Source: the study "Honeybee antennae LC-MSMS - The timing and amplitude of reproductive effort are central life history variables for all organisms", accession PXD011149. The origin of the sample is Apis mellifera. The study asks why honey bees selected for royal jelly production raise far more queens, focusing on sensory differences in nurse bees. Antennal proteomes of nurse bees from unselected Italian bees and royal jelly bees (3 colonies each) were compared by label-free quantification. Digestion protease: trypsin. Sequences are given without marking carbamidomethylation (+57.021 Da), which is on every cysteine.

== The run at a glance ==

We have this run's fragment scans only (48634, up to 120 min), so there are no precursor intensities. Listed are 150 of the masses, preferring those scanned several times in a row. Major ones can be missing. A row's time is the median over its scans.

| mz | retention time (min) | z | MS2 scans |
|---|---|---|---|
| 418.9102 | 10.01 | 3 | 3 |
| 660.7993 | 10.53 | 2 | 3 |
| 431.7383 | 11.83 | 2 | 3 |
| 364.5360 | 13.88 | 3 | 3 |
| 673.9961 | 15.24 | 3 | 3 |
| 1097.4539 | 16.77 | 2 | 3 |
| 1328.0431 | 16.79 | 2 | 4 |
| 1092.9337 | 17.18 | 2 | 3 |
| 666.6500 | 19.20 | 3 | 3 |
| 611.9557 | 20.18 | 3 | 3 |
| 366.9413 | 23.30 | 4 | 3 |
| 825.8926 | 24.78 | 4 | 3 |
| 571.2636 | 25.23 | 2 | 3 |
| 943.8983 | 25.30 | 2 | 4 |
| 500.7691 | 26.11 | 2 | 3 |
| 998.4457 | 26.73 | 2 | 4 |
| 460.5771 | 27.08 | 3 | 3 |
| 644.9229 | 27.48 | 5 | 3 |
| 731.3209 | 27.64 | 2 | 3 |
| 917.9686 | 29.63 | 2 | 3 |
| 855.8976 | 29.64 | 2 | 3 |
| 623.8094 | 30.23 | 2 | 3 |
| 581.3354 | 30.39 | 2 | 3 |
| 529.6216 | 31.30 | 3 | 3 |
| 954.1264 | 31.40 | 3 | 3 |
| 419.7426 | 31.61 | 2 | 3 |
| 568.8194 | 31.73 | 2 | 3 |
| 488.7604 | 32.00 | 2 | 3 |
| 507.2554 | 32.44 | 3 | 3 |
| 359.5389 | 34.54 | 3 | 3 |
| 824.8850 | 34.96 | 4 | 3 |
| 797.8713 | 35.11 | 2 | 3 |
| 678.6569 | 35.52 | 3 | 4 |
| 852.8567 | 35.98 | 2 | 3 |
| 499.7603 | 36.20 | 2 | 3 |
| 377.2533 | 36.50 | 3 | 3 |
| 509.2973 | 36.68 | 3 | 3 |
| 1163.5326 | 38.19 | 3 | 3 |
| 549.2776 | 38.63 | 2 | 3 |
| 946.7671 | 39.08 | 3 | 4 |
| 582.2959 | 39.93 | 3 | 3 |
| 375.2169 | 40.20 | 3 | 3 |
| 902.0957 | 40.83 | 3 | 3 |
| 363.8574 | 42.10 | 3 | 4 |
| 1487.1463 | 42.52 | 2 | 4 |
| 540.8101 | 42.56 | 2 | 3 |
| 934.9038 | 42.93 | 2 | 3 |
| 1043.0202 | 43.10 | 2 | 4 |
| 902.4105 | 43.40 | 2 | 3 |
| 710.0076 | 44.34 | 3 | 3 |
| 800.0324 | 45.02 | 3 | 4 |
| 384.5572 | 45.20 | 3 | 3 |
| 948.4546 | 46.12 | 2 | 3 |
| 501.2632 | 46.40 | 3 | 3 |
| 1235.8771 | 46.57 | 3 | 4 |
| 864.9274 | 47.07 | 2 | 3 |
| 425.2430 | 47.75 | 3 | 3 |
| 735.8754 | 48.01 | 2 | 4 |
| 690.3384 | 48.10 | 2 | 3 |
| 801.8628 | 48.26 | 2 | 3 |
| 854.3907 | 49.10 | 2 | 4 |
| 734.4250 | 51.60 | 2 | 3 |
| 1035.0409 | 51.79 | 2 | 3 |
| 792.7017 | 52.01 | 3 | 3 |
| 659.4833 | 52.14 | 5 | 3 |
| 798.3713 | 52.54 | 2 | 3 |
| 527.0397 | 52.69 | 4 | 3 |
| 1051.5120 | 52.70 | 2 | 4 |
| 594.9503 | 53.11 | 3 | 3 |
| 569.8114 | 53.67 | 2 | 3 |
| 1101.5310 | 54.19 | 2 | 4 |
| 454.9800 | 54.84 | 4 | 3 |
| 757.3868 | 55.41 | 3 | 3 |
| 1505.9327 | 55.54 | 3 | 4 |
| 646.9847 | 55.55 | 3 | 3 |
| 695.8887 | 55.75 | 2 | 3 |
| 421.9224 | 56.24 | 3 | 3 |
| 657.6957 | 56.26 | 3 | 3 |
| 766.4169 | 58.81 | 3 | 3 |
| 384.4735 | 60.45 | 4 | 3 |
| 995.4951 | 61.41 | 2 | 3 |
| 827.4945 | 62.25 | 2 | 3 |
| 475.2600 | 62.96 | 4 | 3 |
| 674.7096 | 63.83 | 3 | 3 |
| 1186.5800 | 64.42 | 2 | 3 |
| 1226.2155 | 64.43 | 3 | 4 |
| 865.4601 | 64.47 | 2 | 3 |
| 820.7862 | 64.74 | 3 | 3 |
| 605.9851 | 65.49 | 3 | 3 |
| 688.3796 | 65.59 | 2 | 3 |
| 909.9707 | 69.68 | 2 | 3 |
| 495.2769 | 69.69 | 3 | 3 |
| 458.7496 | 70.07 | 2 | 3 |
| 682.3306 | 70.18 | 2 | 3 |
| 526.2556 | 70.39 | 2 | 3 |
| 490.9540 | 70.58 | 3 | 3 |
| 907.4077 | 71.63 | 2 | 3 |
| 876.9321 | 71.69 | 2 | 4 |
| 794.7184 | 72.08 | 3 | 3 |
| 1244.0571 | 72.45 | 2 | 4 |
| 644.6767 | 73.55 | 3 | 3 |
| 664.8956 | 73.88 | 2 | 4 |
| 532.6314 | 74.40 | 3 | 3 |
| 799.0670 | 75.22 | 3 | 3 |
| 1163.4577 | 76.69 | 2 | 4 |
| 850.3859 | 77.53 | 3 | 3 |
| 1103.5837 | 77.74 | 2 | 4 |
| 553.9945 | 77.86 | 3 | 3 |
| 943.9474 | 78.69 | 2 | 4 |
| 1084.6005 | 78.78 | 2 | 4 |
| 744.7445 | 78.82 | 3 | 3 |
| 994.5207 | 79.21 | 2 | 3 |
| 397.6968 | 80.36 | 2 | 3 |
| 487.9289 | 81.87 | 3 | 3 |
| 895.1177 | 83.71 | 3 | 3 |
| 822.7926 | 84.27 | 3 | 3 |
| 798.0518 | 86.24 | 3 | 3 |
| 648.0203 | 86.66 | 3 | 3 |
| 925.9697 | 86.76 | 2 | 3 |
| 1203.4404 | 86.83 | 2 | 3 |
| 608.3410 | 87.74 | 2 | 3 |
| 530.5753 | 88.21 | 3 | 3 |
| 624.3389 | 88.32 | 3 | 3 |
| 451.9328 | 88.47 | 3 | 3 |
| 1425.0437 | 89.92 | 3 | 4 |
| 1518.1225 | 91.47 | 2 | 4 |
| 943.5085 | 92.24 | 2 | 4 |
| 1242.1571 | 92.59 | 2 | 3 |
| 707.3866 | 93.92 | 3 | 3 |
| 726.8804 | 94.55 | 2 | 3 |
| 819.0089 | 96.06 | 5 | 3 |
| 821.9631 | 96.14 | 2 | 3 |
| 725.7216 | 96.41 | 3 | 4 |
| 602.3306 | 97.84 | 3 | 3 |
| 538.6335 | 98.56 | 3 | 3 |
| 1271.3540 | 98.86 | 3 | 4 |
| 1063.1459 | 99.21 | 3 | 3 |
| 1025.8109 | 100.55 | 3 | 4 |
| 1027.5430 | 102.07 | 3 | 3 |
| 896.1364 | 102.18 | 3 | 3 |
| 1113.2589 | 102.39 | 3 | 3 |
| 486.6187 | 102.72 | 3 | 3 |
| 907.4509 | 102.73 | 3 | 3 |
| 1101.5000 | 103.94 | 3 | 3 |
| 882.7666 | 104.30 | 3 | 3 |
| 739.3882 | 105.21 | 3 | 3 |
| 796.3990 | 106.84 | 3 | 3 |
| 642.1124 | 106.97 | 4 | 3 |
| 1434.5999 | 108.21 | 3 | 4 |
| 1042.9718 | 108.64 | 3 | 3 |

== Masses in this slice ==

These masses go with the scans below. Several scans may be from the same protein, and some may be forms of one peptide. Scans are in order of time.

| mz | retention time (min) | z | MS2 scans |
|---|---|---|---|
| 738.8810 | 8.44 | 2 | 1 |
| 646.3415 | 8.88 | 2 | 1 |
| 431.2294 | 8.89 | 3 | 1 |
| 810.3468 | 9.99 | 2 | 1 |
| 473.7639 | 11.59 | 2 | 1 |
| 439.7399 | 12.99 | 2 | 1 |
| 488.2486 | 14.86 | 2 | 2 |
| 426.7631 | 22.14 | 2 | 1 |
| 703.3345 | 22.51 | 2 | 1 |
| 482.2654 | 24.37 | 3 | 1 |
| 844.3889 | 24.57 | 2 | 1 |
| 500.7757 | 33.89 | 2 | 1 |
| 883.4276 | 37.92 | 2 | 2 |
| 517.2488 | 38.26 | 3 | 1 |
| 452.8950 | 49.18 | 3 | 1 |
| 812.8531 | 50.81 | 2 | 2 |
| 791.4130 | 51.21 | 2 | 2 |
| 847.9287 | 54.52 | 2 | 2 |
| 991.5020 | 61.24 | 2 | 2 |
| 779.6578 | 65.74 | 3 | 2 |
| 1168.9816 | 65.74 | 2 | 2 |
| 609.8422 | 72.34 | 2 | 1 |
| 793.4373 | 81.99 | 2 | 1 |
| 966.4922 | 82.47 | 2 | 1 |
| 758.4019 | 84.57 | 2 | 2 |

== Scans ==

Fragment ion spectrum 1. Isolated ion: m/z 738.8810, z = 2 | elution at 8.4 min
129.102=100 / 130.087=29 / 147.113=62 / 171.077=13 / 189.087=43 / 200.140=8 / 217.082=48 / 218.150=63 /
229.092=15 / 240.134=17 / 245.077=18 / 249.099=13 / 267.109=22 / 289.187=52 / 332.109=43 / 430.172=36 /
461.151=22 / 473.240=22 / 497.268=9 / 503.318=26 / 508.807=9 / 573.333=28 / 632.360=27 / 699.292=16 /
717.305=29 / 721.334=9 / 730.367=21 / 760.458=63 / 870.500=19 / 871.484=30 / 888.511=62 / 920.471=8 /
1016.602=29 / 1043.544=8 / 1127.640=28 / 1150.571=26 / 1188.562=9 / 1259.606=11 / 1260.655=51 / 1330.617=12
Sequences that fit: {"SEDEKQKETIAAK": 0.99}
Source protein: Heat shock 70 kDa protein cognate 4 (Hsc70-4, A0A7M6UCT9)
Matched peaks:
- y1-H2O, 129.102
- y2, 218.150
- y7, 760.458
- y8, 888.511
- y1, 147.113
- y3, 289.187
- y11, 1260.655
- b2, 217.082
- b3, 332.109
- a2, 189.087
- y8-NH3, 871.484
- y9, 1016.602
- y1-NH3, 130.087
- b6, 717.305
- y10²⁺, 573.333
- y10-H2O, 1127.640
- y6, 632.360
- y5, 503.318
- b4, 461.151
- precursor-NH3²⁺, 730.367
- y8-H2O, 870.500
- internal-ED, 245.077
- b6-H2O, 699.292
- b11, 1259.606
- b10, 1188.562
- y9²⁺, 508.807
- y2-H2O, 200.140

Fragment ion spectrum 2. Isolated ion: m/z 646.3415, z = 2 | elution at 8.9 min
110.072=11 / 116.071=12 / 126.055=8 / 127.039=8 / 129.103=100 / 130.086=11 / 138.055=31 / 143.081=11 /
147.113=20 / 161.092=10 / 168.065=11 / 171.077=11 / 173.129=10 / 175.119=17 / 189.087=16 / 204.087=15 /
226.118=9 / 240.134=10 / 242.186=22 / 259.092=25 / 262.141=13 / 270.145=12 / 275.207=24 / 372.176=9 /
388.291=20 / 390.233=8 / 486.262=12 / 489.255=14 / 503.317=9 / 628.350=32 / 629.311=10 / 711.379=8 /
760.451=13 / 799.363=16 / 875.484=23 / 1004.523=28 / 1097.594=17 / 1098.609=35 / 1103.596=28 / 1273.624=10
Sequences that fit: {"STVEDEKLKDK": 0.99}
Source protein: Heat shock 70 kDa protein cognate 4 (Hsc70-4, A0A7M6UCT9)
Matched peaks:
- y1-H2O, 129.103
- y9, 1103.596
- y8, 1004.523
- y7, 875.484
- y1, 147.113
- b2, 189.087
- y6, 760.451
- y2, 262.141
- b3-H2O, 270.145
- y1-NH3, 130.086
- b2-H2O, 171.077
- a2, 161.092
- y4, 503.317
- y3, 390.233

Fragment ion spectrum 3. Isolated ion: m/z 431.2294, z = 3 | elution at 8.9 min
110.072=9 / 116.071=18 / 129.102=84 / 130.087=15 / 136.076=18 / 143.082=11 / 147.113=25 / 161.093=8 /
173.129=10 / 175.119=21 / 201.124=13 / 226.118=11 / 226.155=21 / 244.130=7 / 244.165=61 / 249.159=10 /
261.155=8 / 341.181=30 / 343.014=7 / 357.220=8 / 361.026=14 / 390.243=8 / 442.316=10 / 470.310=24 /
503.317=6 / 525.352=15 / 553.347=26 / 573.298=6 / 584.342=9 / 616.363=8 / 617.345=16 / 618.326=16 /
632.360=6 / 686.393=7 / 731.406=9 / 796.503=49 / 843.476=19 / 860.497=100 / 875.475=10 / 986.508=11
The same neutral mass as scan 2, at another charge and at about the same time. Recurring here: scan 2's y1, y4 and y7.
Sequences that fit: {"STVEDEKLKDK": 0.90}
Source protein: Heat shock 70 kDa protein cognate 4 (Hsc70-4, A0A7M6UCT9)
Matched peaks:
- y1-H2O, 129.102
- y1, 147.113
- y1-NH3, 130.087
- y8-H2O, 986.508
- y7, 875.475
- a2, 161.093
- y2-H2O, 244.130
- b10²⁺, 573.298
- y4, 503.317

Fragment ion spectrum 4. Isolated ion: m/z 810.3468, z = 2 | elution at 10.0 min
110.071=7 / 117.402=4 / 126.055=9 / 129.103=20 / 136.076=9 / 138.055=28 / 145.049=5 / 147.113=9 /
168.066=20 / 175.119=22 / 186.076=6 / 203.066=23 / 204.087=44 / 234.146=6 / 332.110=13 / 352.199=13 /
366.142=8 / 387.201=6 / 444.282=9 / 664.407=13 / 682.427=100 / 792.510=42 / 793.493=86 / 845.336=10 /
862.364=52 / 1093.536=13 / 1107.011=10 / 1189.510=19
Sequences that fit: {"SDEVNNVSNNEQDR": 0.90}
Source protein: Protein purity of essence isoform X1 (LOC412281, A0A7M7H1F1)
Matched peaks:
- y7, 862.364
- b2, 203.066
- y1, 175.119
- y10, 1189.510
- b3, 332.110
- y7-NH3, 845.336

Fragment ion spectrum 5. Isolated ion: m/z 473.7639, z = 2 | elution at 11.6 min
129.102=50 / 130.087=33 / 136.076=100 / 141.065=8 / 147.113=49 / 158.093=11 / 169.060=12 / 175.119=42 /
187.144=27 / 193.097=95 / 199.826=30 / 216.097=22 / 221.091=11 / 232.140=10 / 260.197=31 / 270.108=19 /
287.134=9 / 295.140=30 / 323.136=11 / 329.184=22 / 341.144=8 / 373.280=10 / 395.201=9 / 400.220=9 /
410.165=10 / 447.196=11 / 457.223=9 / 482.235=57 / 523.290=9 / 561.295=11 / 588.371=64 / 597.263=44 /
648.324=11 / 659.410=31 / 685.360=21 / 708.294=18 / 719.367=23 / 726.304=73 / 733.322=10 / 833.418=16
Sequences that fit: {"EGTASQIIK": 0.99}
Source protein: NADH dehydrogenase [ubiquinone] 1 beta subcomplex subunit 5, mitochondrial (408477, A0A7M7R4Z4)
Matched peaks:
- y5, 588.371
- y1-H2O, 129.102
- y1, 147.113
- y1-NH3, 130.087
- y6, 659.410
- y2, 260.197
- internal-SQI, 329.184
- b3-H2O, 270.108
- b2-H2O, 169.060
- y3, 373.280
- internal-ASQ, 287.134
- internal-ASQI, 400.220
- b4-H2O, 341.144
Probable co-eluting peptide: GYEDSYGR (2+), giving y1 175.119, b2 221.091, y2 232.140, y3 395.201, y4 482.235, y5 597.263, y6 726.304

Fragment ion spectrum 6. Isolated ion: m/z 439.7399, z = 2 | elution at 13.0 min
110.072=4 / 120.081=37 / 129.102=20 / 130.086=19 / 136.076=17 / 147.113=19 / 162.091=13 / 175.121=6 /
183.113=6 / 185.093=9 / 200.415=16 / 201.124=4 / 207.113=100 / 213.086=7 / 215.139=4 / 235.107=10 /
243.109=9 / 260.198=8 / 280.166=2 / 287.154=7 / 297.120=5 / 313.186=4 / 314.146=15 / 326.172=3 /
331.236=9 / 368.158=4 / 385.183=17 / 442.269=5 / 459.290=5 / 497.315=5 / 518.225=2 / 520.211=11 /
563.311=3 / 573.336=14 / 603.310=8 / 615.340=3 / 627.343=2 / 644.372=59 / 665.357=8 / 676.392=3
Sequences that fit: {"SFANQALK": 0.99}
Source protein: Ferritin (551684, A0A7M7R7Z9)
Matched peaks:
- a2, 207.113
- y6, 644.372
- Imm-F, 120.081
- y1-H2O, 129.102
- y1, 147.113
- y1-NH3, 130.086
- internal-ANQA, 385.183
- internal-ANQ, 314.146
- y5, 573.336
- b2, 235.107
- y3, 331.236
- internal-NQ, 243.109
- y2, 260.198
- y4-NH3, 442.269
- y4, 459.290
- internal-QAL, 313.186
- y6-NH3, 627.343

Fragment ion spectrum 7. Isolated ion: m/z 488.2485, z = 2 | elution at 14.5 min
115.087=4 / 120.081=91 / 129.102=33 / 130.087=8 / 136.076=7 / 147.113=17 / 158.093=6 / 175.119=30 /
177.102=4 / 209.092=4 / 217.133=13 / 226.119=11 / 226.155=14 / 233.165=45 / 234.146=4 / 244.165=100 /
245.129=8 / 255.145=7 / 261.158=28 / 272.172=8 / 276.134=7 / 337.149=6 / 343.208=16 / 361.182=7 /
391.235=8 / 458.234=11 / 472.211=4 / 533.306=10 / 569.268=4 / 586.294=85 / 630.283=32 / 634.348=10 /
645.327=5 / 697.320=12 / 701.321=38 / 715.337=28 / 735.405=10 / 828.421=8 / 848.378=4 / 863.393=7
Sequences that fit: {"FLEPQADR": 0.98}
Source protein: Ferritin (551684, A0A7M7R7Z9)
Matched peaks:
- Imm-F, 120.081
- y5, 586.294
- a2, 233.165
- y1, 175.119
- y6, 715.337
- b2, 261.158
- y6-H2O, 697.320
- internal-PQ, 226.119
- y7, 828.421
- y3, 361.182
- y1-NH3, 158.093
- y5-NH3, 569.268
- y4-NH3, 472.211

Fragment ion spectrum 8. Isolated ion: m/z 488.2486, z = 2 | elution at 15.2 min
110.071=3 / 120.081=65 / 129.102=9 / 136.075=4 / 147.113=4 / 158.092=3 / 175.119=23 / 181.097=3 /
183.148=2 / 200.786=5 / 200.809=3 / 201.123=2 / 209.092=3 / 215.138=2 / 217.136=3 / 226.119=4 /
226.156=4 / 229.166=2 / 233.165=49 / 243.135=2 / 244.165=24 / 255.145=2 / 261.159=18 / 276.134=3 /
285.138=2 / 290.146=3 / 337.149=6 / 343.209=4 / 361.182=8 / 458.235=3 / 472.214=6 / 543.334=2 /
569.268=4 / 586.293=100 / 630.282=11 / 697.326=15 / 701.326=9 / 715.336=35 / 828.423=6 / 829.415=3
Same precursor as scan 7. Recurring here: scan 7's b2, y1, y3, y5, y6 and y7.
Sequences that fit: {"FLEPQADR": 0.99}
Source protein: Ferritin (551684, A0A7M7R7Z9)
Matched peaks:
- y5, 586.293
- Imm-F, 120.081
- a2, 233.165
- y6, 715.336
- y1, 175.119
- b2, 261.159
- y6-H2O, 697.326
- y3, 361.182
- y4-NH3, 472.214
- y7, 828.423
- internal-PQ, 226.119
- y5-NH3, 569.268
- y1-NH3, 158.092
- y2, 290.146
- internal-LE, 243.135
- internal-LE-CO, 215.138
- y5-NH3²⁺, 285.138

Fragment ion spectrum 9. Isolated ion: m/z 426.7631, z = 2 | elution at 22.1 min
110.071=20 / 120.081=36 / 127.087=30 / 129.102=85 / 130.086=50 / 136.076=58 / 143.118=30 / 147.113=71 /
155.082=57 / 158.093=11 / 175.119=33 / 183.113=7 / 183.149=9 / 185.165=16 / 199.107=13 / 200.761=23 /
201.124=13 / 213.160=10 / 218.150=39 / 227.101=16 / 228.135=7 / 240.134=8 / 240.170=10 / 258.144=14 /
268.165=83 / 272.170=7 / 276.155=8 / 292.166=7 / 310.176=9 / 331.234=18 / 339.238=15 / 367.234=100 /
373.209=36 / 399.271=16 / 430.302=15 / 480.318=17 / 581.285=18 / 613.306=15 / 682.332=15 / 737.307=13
Sequences that fit: {"VVAPIPEK": 0.65}
Source protein: Uncharacterized protein PF11_0213 (LOC102655889, A0A7M7L5S8), if the peptide is right
Matched peaks:
- b4, 367.234
- y1-H2O, 129.102
- internal-VAP, 268.165
- y1, 147.113
- y1-NH3, 130.086
- y3, 373.209
- b5, 480.318
- a4, 339.238
- y2-H2O, 258.144
- y2, 276.155

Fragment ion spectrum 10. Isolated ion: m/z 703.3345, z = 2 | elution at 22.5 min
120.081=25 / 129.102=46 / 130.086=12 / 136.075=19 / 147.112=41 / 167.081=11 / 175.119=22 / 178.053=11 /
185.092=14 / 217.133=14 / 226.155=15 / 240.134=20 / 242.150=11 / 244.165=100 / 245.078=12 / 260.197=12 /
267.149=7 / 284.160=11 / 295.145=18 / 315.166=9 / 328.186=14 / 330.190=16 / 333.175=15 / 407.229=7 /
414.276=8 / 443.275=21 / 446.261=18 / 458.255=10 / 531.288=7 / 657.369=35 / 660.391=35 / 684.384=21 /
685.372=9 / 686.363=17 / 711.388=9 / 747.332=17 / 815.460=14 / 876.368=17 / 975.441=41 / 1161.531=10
Sequences that fit: {"FPSVVEAQDNDGK": 0.90}
Source protein: Uncharacterized protein LOC551249 isoform X1 (LOC551249, A0A7M7MT49)
Matched peaks:
- y1-H2O, 129.102
- y1, 147.112
- y9, 975.441
- Imm-F, 120.081
- y8, 876.368
- y7, 747.332
- internal-VVE, 328.186
- a2, 217.133
- y1-NH3, 130.086
- internal-PSV, 284.160
- y11, 1161.531

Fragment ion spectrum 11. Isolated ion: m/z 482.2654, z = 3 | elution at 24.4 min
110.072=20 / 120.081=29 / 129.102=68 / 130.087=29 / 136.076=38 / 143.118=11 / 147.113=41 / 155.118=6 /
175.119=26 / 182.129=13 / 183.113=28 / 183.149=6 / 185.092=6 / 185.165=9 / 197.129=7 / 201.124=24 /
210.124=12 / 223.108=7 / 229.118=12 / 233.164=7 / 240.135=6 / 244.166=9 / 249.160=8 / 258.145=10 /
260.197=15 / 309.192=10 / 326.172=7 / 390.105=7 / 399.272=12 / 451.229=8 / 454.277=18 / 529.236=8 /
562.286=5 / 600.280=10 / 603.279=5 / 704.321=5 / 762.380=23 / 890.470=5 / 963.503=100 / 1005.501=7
Sequences that fit: {"QVVLDKCNDIIK": 0.90}
Source protein: Heat shock 70 kDa protein cognate 4 (Hsc70-4, A0A7M6UCT9)
Matched peaks:
- y1-H2O, 129.102
- y1, 147.113
- y1-NH3, 130.087
- y6, 762.380
- y2, 260.197
- b2-H2O, 210.124
- b3-H2O, 309.192
- y8, 1005.501
- internal-CND, 390.105
- y7, 890.470

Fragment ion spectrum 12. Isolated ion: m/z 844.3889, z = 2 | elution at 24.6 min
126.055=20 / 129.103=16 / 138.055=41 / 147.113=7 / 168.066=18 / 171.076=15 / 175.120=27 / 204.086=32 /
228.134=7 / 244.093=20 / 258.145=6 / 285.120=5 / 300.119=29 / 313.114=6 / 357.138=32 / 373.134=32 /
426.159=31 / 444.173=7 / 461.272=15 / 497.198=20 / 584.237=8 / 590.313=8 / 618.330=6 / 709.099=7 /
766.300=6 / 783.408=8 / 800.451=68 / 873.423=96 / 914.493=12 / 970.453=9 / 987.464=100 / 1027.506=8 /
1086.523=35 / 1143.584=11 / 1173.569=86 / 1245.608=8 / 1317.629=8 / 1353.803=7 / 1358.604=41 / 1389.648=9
Sequences that fit: {"[Acetyl]-AGEGSASVNPNCEVVR": 0.99}
Source protein: Mitogen-activated protein kinase 1 (LOC409523, A0A7M7R3F1)
Matched peaks:
- y8, 987.464
- y7, 873.423
- y10, 1173.569
- y9, 1086.523
- b4, 357.138
- b5-H2O, 426.159
- b3, 300.119
- y1, 175.120
- internal-GEG, 244.093
- b6-H2O, 497.198
- b2, 171.076
- y8-NH3, 970.453
- b7-H2O, 584.237
- b5, 444.173
- internal-ASV, 258.145

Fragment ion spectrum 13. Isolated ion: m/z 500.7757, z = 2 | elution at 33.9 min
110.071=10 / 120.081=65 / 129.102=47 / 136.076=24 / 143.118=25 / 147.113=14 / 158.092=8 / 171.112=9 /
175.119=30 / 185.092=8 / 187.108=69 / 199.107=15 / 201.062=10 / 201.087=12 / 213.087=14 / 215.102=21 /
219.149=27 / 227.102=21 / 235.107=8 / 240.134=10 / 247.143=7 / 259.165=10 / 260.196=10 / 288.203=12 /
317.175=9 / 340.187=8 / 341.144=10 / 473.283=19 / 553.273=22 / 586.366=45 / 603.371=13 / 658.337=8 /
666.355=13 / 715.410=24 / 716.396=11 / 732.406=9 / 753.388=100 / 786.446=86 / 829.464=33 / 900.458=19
Sequences that fit: {"DVAELANIR": 0.99}
Source protein: Uncharacterized protein LOC551249 isoform X1 (LOC551249, A0A7M7MT49)
Matched peaks:
- y7, 786.446
- a2, 187.108
- y5, 586.366
- y1, 175.119
- y6, 715.410
- b2, 215.102
- y4, 473.283
- y2, 288.203
- y1-NH3, 158.092

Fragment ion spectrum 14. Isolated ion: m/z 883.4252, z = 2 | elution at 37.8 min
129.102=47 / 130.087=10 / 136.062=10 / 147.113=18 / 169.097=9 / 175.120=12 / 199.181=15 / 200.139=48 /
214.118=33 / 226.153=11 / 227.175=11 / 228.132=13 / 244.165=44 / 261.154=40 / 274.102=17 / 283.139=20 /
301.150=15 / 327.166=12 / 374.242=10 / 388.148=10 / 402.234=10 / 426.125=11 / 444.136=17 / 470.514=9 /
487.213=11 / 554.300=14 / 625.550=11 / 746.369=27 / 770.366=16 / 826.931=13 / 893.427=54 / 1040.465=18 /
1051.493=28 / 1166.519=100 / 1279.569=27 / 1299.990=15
Sequences that fit: {"VNSADIDSAFGSAESAPK": 0.90}
Source protein: Uncharacterized protein LOC551249 isoform X1 (LOC551249, A0A7M7MT49)
Matched peaks:
- y12, 1166.519
- y9, 893.427
- y1-H2O, 129.102
- y2, 244.165
- b2, 214.118
- y11, 1051.493
- y8, 746.369
- b3-H2O, 283.139
- y1, 147.113
- internal-SAD, 274.102
- b3, 301.150
- y2-H2O, 226.153
- b5, 487.213
- y4, 402.234
- internal-NSAD, 388.148
- y1-NH3, 130.087
- internal-AP, 169.097

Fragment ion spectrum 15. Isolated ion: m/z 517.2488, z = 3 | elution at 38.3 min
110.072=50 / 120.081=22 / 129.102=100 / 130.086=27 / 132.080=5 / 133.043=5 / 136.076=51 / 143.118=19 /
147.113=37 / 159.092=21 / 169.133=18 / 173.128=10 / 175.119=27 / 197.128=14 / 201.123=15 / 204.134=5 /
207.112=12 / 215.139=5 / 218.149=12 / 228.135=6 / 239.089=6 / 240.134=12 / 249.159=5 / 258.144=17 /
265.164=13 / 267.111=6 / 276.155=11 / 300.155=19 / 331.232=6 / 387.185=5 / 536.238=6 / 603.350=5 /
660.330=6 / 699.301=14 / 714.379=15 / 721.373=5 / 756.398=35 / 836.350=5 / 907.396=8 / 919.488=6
Sequences that fit: {"KQDSAIAHYMEEK": 0.99}
Source protein: Ferritin (551684, A0A7M7R7Z9)
Matched peaks:
- y1-H2O, 129.102
- Imm-Y, 136.076
- Imm-H, 110.072
- y1, 147.113
- y1-NH3, 130.086
- b2-H2O²⁺, 120.081
- y2-H2O, 258.144
- b7, 714.379
- y5, 699.301
- b2-NH3, 240.134
- y2, 276.155
- y7, 907.396
- y4, 536.238
- y3-H2O, 387.185

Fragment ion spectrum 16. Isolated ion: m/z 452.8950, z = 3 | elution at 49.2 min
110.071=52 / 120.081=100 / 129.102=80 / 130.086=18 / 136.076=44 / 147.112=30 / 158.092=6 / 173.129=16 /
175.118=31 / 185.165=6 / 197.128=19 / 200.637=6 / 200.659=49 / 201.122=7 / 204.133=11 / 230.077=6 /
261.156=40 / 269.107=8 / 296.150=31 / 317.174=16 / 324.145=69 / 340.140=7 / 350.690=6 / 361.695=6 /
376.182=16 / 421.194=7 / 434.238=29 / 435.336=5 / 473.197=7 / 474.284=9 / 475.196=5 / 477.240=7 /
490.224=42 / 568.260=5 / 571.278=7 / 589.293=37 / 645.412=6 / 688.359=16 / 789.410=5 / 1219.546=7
Sequences that fit: {"HWPFTVVNDGGK": 0.99}
Source protein: Heat shock 70 kDa protein cognate 4 (Hsc70-4, A0A7M6UCT9)
Matched peaks:
- Imm-F, 120.081
- y1-H2O, 129.102
- b2, 324.145
- Imm-H, 110.071
- y5, 490.224
- y3, 261.156
- y6, 589.293
- a2, 296.150
- y1, 147.112
- y1-NH3, 130.086
- y7, 688.359
- internal-TV-CO, 173.129
- y4, 376.182
- y2, 204.133
- b3, 421.194
- y6-H2O, 571.278
- internal-TV, 201.122
- y5-NH3, 473.197
- internal-ND, 230.077
- y8, 789.410
- b4, 568.260

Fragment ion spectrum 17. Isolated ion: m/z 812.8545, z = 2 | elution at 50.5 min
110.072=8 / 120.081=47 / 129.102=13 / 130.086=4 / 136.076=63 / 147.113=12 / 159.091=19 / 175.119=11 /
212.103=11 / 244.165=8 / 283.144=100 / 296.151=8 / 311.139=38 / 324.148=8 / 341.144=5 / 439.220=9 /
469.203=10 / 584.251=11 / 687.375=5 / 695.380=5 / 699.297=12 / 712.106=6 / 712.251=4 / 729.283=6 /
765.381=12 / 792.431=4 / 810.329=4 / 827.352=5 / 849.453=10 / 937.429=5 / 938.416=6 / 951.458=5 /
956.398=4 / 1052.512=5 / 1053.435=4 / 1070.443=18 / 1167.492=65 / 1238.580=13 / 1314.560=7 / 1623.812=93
Sequences that fit: {"YFFPNEQMEYEK": 0.99}
Source protein: NADH dehydrogenase [ubiquinone] 1 beta subcomplex subunit 5, mitochondrial (408477, A0A7M7R4Z4)
Matched peaks:
- a2, 283.144
- y9, 1167.492
- Imm-Y, 136.076
- Imm-F, 120.081
- b2, 311.139
- y8, 1070.443
- y1-H2O, 129.102
- y5, 699.297
- y1, 147.113
- internal-PN, 212.103
- y9²⁺, 584.251
- internal-PNEQ, 469.203
- y3, 439.220
- y10, 1314.560
- internal-PNEQME, 729.283
- internal-PNE, 341.144
- y6, 827.352
- y1-NH3, 130.086
- y7, 956.398
- y6-NH3, 810.329

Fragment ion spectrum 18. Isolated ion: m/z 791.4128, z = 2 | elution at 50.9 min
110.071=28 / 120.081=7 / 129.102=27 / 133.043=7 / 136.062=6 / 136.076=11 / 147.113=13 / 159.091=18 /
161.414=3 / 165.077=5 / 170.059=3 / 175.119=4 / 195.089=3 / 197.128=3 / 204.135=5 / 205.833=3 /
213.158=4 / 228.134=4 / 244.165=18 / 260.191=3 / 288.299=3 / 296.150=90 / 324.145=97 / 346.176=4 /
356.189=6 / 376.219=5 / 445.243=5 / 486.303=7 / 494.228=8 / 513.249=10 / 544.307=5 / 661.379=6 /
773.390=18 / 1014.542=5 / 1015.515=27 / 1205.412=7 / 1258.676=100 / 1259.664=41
Relative to scan 16, this peptide measures about 225.15 Da heavier. Shared peaks include scan 16's b2 and y1. Shifted by that mass: scan 16's y3 to 486.303 (y5 here).
Sequences that fit: {"HWPFTVVNDGGKPK": 0.90}
Source protein: Heat shock 70 kDa protein cognate 4 (Hsc70-4, A0A7M6UCT9)
Matched peaks:
- y12, 1258.676
- b2, 324.145
- a2, 296.150
- Imm-H, 110.071
- y1-H2O, 129.102
- Imm-W, 159.091
- y2, 244.165
- y1, 147.113
- y5, 486.303
- Imm-F, 120.081
- internal-PFTV, 445.243
- internal-PFT, 346.176

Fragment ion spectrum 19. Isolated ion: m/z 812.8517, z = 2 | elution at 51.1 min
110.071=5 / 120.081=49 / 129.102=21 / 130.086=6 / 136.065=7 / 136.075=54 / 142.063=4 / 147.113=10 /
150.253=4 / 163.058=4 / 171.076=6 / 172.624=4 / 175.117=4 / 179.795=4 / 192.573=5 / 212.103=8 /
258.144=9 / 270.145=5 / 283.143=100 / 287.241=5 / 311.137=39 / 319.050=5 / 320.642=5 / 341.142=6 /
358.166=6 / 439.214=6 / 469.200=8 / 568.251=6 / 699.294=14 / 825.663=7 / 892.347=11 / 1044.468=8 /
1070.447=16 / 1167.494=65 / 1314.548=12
Same precursor as scan 17. Recurring here: that scan's b2, y1, y3, y5, y8, y9 and y10.
Sequences that fit: {"YFFPNEQMEYEK": 0.99}
Source protein: NADH dehydrogenase [ubiquinone] 1 beta subcomplex subunit 5, mitochondrial (408477, A0A7M7R4Z4)
Matched peaks:
- a2, 283.143
- y9, 1167.494
- Imm-Y, 136.075
- Imm-F, 120.081
- b2, 311.137
- y1-H2O, 129.102
- y8, 1070.447
- y5, 699.294
- y10, 1314.548
- y1, 147.113
- y2-H2O, 258.144
- internal-PNEQ, 469.200
- internal-PNE, 341.142
- y4, 568.251
- y3, 439.214
- y1-NH3, 130.086

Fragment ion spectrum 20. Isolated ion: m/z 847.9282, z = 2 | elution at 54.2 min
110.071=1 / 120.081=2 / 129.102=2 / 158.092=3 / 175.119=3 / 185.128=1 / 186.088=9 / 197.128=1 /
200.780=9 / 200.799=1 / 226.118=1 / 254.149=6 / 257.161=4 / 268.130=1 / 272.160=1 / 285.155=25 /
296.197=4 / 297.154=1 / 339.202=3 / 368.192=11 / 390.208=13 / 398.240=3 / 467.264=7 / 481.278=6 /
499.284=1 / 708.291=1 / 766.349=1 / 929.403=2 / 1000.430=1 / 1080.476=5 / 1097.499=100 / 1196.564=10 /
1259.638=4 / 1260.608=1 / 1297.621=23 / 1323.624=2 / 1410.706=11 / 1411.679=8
Sequences that fit: {"NAVITVPAYFNDSQR": 0.99}
Source protein: Heat shock 70 kDa protein cognate 4 (Hsc70-4, A0A7M6UCT9)
Matched peaks:
- y9, 1097.499
- b3, 285.155
- y11, 1297.621
- y3, 390.208
- y12, 1410.706
- y10, 1196.564
- b2, 186.088
- b5-H2O, 481.278
- y9-NH3, 1080.476
- a3, 257.161
- y1, 175.119
- a2, 158.092
- b4, 398.240
- Imm-F, 120.081
- y7, 929.403
- b3-NH3, 268.130
- y6, 766.349
- y8, 1000.430
- internal-VP, 197.128
- b5, 499.284

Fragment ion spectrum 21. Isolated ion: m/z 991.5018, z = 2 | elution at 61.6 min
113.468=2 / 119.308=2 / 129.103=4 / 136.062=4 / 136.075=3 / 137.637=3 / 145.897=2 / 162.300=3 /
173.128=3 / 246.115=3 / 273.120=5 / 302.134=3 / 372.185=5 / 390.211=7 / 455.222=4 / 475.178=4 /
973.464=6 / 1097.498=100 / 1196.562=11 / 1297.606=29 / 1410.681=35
Against scan 20, the neutral mass is about 287.15 Da heavier. Recurring here: scan 20's y3, y9, y10, y11 and y12.
Sequences that fit: {"TVSNAVITVPAYFNDSQR": 0.90}
Source protein: Heat shock 70 kDa protein cognate 4 (Hsc70-4, A0A7M6UCT9)
Matched peaks:
- y9, 1097.498
- y12, 1410.681
- y11, 1297.606
- y10, 1196.562
- y3, 390.211
- internal-VSNA, 372.185
- internal-SNA, 273.120
- b5-H2O, 455.222
- a2, 173.128
- Imm-Y, 136.075

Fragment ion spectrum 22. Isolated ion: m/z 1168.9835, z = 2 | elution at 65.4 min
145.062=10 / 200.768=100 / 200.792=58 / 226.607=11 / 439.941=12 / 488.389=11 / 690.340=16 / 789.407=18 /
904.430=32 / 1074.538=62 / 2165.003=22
Sequences that fit: {"MADENGDDDNWAVDVSEEAVR": 0.60}
Source protein: Eukaryotic translation initiation factor 5 (408979, A0A7M7R362), if the peptide is right
Matched peaks:
- y10, 1074.538
- y8, 904.430
- y7, 789.407
- y6, 690.340

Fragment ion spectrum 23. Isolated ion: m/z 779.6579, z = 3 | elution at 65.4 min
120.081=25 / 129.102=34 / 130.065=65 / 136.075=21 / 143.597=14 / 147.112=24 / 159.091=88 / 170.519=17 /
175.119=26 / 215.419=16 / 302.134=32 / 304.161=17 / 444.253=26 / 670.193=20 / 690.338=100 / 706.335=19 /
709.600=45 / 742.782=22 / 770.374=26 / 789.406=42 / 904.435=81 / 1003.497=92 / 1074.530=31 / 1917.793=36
Sequences that fit: {"MADENGDDDNWAVDVSEEAVR": 0.90}
Source protein: Eukaryotic translation initiation factor 5 (408979, A0A7M7R362)
Matched peaks:
- y6, 690.338
- y9, 1003.497
- Imm-W, 159.091
- y8, 904.435
- y7, 789.406
- internal-DVS, 302.134
- y10, 1074.530
- y1, 175.119

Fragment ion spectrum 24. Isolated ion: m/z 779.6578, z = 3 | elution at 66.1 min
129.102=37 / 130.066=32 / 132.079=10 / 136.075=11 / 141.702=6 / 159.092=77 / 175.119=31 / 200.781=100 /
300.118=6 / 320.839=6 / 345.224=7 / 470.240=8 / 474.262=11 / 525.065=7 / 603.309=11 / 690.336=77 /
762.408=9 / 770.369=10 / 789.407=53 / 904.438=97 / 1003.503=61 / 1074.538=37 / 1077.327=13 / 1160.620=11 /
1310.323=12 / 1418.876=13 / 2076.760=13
The same precursor as scan 23. The peaks in common include scan 23's y1, y6, y7, y8, y9 and y10.
Sequences that fit: {"MADENGDDDNWAVDVSEEAVR": 0.99}
Source protein: Eukaryotic translation initiation factor 5 (408979, A0A7M7R362)
Matched peaks:
- y8, 904.438
- y6, 690.336
- Imm-W, 159.092
- y9, 1003.503
- y7, 789.407
- y10, 1074.538
- y1, 175.119
- b10, 1077.327
- y4, 474.262
- y5, 603.309
- y3, 345.224

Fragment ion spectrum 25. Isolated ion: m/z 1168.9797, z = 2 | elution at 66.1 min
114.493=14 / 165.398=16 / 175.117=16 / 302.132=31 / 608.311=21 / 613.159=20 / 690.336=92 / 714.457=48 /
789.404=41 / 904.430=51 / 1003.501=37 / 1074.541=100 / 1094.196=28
The same neutral mass as scan 24, at another charge and at about the same time. Shared peaks include that scan's y1, y6, y7, y8, y9 and y10.
Sequences that fit: {"MADENGDDDNWAVDVSEEAVR": 0.90}
Source protein: Eukaryotic translation initiation factor 5 (408979, A0A7M7R362)
Matched peaks:
- y10, 1074.541
- y6, 690.336
- y8, 904.430
- y7, 789.404
- y9, 1003.501
- internal-DVS, 302.132
- y1, 175.117

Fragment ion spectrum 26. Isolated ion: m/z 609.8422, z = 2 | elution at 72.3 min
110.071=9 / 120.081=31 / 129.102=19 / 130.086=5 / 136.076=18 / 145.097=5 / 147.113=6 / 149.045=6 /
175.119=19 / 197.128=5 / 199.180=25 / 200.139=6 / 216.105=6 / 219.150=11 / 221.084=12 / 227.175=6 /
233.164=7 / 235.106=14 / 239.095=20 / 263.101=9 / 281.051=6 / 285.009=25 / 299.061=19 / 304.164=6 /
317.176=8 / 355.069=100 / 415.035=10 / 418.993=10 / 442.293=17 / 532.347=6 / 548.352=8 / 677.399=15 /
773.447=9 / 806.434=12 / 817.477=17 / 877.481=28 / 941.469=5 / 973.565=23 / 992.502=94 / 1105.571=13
Sequences that fit: {"ILDAEEFILR": 0.99}
Source protein: Uncharacterized protein LOC551249 isoform X1 (LOC551249, A0A7M7MT49)
Matched peaks:
- y8, 992.502
- Imm-F, 120.081
- y7, 877.481
- a2, 199.180
- y1, 175.119
- y5, 677.399
- y9, 1105.571
- y6, 806.434
- y4, 548.352
- b2, 227.175

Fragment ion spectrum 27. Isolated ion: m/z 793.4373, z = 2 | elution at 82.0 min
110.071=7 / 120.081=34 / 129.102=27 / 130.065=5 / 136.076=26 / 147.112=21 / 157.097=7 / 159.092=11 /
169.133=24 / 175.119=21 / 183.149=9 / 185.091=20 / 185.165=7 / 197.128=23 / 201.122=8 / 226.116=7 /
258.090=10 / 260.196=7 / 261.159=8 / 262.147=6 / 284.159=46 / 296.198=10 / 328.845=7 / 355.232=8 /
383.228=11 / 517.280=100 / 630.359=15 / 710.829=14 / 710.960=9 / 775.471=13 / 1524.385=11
Sequences that fit: {"SPVVMESIILPCLK": 0.99}
Source protein: Protein purity of essence isoform X1 (LOC412281, A0A7M7H1F1)
Matched peaks:
- y4, 517.280
- b3, 284.159
- y1-H2O, 129.102
- internal-PV-CO, 169.133
- internal-PV, 197.128
- y1, 147.112
- b2, 185.091
- y5, 630.359
- b4, 383.228
- internal-PC, 258.090
- internal-PVV, 296.198
- internal-SI, 201.122
- a4, 355.232
- a2, 157.097
- y2, 260.196

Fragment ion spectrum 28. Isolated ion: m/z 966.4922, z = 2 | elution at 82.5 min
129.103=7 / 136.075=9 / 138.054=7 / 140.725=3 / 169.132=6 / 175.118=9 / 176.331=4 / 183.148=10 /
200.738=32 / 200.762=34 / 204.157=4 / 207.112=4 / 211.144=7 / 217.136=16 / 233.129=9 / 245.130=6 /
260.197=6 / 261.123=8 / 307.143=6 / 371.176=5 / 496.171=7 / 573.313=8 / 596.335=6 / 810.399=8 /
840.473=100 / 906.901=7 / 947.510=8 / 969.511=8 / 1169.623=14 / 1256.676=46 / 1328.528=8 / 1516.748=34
Sequences that fit: {"MLGNPYSSLEPGLGPLMR": 0.90}
Source protein: Protein purity of essence isoform X1 (LOC412281, A0A7M7H1F1)
Matched peaks:
- y8, 840.473
- a2, 217.136
- y11, 1169.623
- internal-PL-CO, 183.148
- Imm-Y, 136.075
- y1, 175.118
- internal-PY-CO, 233.129
- y9, 969.511
- y5, 573.313
- internal-PY, 261.123
- internal-PL, 211.144
- b2, 245.130

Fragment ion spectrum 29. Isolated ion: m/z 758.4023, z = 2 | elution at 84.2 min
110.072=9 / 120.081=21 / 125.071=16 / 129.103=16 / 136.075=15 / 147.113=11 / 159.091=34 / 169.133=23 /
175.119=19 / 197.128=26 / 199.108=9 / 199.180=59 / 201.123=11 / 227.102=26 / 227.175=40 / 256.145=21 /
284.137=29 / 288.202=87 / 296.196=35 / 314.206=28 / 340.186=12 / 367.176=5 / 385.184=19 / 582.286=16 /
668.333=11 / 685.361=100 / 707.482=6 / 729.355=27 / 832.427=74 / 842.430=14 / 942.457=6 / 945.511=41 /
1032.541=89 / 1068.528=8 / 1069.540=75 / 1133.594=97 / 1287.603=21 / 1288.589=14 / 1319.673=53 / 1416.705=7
Sequences that fit: {"VPWTSLFPNADLR": 0.99}
Source protein: Mitogen-activated protein kinase 1 (LOC409523, A0A7M7R3F1)
Matched peaks:
- y6, 685.361
- y10, 1133.594
- y9, 1032.541
- y2, 288.202
- y7, 832.427
- y11, 1319.673
- y8, 945.511
- Imm-W, 159.091
- internal-PW, 284.137
- b2, 197.128
- a2, 169.133
- internal-PW-CO, 256.145
- Imm-F, 120.081
- internal-PWT, 385.184
- y1, 175.119
- internal-SL, 201.123
- y6-NH3, 668.333
- internal-PWT-H2O, 367.176
Probable co-eluting peptide: LISMPEIFSSNFK (2+), giving y1 147.113, b2 227.175, b3 314.206, y5 582.286, y6 729.355, y9 1068.528

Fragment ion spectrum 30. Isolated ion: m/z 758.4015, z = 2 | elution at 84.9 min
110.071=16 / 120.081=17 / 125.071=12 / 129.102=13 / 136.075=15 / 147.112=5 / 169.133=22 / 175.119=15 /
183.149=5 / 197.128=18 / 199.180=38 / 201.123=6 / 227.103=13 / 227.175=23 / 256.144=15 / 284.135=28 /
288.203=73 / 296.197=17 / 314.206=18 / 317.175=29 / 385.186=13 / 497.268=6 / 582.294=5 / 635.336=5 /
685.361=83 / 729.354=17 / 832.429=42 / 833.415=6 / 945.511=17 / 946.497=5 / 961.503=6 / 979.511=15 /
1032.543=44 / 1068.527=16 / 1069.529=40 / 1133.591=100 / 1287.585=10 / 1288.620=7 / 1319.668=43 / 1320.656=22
Same precursor as scan 29. Recurring here: scan 29's y1, y2, y6, y7, y8, y9, y10 and y11.
Sequences that fit: {"VPWTSLFPNADLR": 0.99}
Source protein: Mitogen-activated protein kinase 1 (LOC409523, A0A7M7R3F1)
Matched peaks:
- y10, 1133.591
- y6, 685.361
- y2, 288.203
- y9, 1032.543
- y11, 1319.668
- y7, 832.429
- a2, 169.133
- b2, 197.128
- y8, 945.511
- Imm-F, 120.081
- y1, 175.119
- internal-PWT, 385.186
- internal-SL, 201.123

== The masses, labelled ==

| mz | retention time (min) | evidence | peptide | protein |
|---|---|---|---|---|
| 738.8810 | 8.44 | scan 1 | SEDEKQKETIAAK | Hsc70-4 |
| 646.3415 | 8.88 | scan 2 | STVEDEKLKDK | Hsc70-4 |
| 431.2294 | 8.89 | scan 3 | STVEDEKLKDK | Hsc70-4 |
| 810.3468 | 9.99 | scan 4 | SDEVNNVSNNEQDR | Protein purity of essence isoform X1 (A0A7M7H1F1) |
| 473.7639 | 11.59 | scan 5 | EGTASQIIK | NADH dehydrogenase [ubiquinone] 1 beta subcomplex subunit 5, mitochondrial (A0A7M7R4Z4) |
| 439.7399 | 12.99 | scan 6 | SFANQALK | Ferritin (A0A7M7R7Z9) |
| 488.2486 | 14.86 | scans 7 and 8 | FLEPQADR | Ferritin (A0A7M7R7Z9) |
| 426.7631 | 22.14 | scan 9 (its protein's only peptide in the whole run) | VVAPIPEK (uncertain) | Uncharacterized protein PF11_0213 (A0A7M7L5S8), if the peptide is right (rests on one peptide) |
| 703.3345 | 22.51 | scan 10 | FPSVVEAQDNDGK | Uncharacterized protein LOC551249 isoform X1 (A0A7M7MT49) |
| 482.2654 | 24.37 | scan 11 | QVVLDKCNDIIK | Hsc70-4 |
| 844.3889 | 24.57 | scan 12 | [Acetyl]-AGEGSASVNPNCEVVR | Mitogen-activated protein kinase 1 (A0A7M7R3F1) |
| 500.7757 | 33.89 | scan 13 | DVAELANIR | Uncharacterized protein LOC551249 isoform X1 (A0A7M7MT49) |
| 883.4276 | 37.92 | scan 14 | VNSADIDSAFGSAESAPK | Uncharacterized protein LOC551249 isoform X1 (A0A7M7MT49) |
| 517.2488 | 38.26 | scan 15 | KQDSAIAHYMEEK | Ferritin (A0A7M7R7Z9) |
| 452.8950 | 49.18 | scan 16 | HWPFTVVNDGGK | Hsc70-4 |
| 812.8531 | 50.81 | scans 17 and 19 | YFFPNEQMEYEK | NADH dehydrogenase [ubiquinone] 1 beta subcomplex subunit 5, mitochondrial (A0A7M7R4Z4) |
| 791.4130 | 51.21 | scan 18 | HWPFTVVNDGGKPK | Hsc70-4 |
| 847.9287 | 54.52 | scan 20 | NAVITVPAYFNDSQR | Hsc70-4 |
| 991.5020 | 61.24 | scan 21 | TVSNAVITVPAYFNDSQR | Hsc70-4 |
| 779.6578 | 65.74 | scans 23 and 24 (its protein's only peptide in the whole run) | MADENGDDDNWAVDVSEEAVR | Eukaryotic translation initiation factor 5 (A0A7M7R362) (rests on one peptide) |
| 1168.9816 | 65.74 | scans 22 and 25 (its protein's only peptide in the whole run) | MADENGDDDNWAVDVSEEAVR | Eukaryotic translation initiation factor 5 (A0A7M7R362) (rests on one peptide) |
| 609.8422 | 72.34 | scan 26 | ILDAEEFILR | Uncharacterized protein LOC551249 isoform X1 (A0A7M7MT49) |
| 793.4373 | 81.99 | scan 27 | SPVVMESIILPCLK | Protein purity of essence isoform X1 (A0A7M7H1F1) |
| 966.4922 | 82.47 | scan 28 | MLGNPYSSLEPGLGPLMR | Protein purity of essence isoform X1 (A0A7M7H1F1) |
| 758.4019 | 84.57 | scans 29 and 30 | VPWTSLFPNADLR | Mitogen-activated protein kinase 1 (A0A7M7R3F1) |

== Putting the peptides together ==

- Scans 1, 2, 3, 11, 16, 18, 20 and 21: 7 peptides of Heat shock 70 kDa protein cognate 4 (Hsc70-4, A0A7M6UCT9). These scans cover residues 89-102, 138-155, 527-539, 551-561 and 568-579 of its 650 residues.
- Scans 4, 27 and 28: 3 peptides of Protein purity of essence isoform X1 (LOC412281, A0A7M7H1F1). These scans cover residues 1530-1543, 4243-4256 and 4602-4619 of its 5415 residues.
- Scans 5, 17 and 19: 2 peptides of NADH dehydrogenase [ubiquinone] 1 beta subcomplex subunit 5, mitochondrial (408477, A0A7M7R4Z4). These scans cover residues 119-130 and 168-176 of its 185 residues.
- Scans 6, 7, 8 and 15: 3 peptides of Ferritin (551684, A0A7M7R7Z9). These scans cover residues 147-154 and 162-182 of its 217 residues.
- Scans 10, 13, 14 and 26: 4 peptides of Uncharacterized protein LOC551249 isoform X1 (LOC551249, A0A7M7MT49). These scans cover residues 125-137, 210-219, 224-241 and 842-850 of its 1049 residues.
- Scans 12, 29 and 30: 2 peptides of Mitogen-activated protein kinase 1 (LOC409523, A0A7M7R3F1). These scans cover residues 2-17 and 275-287 of its 365 residues.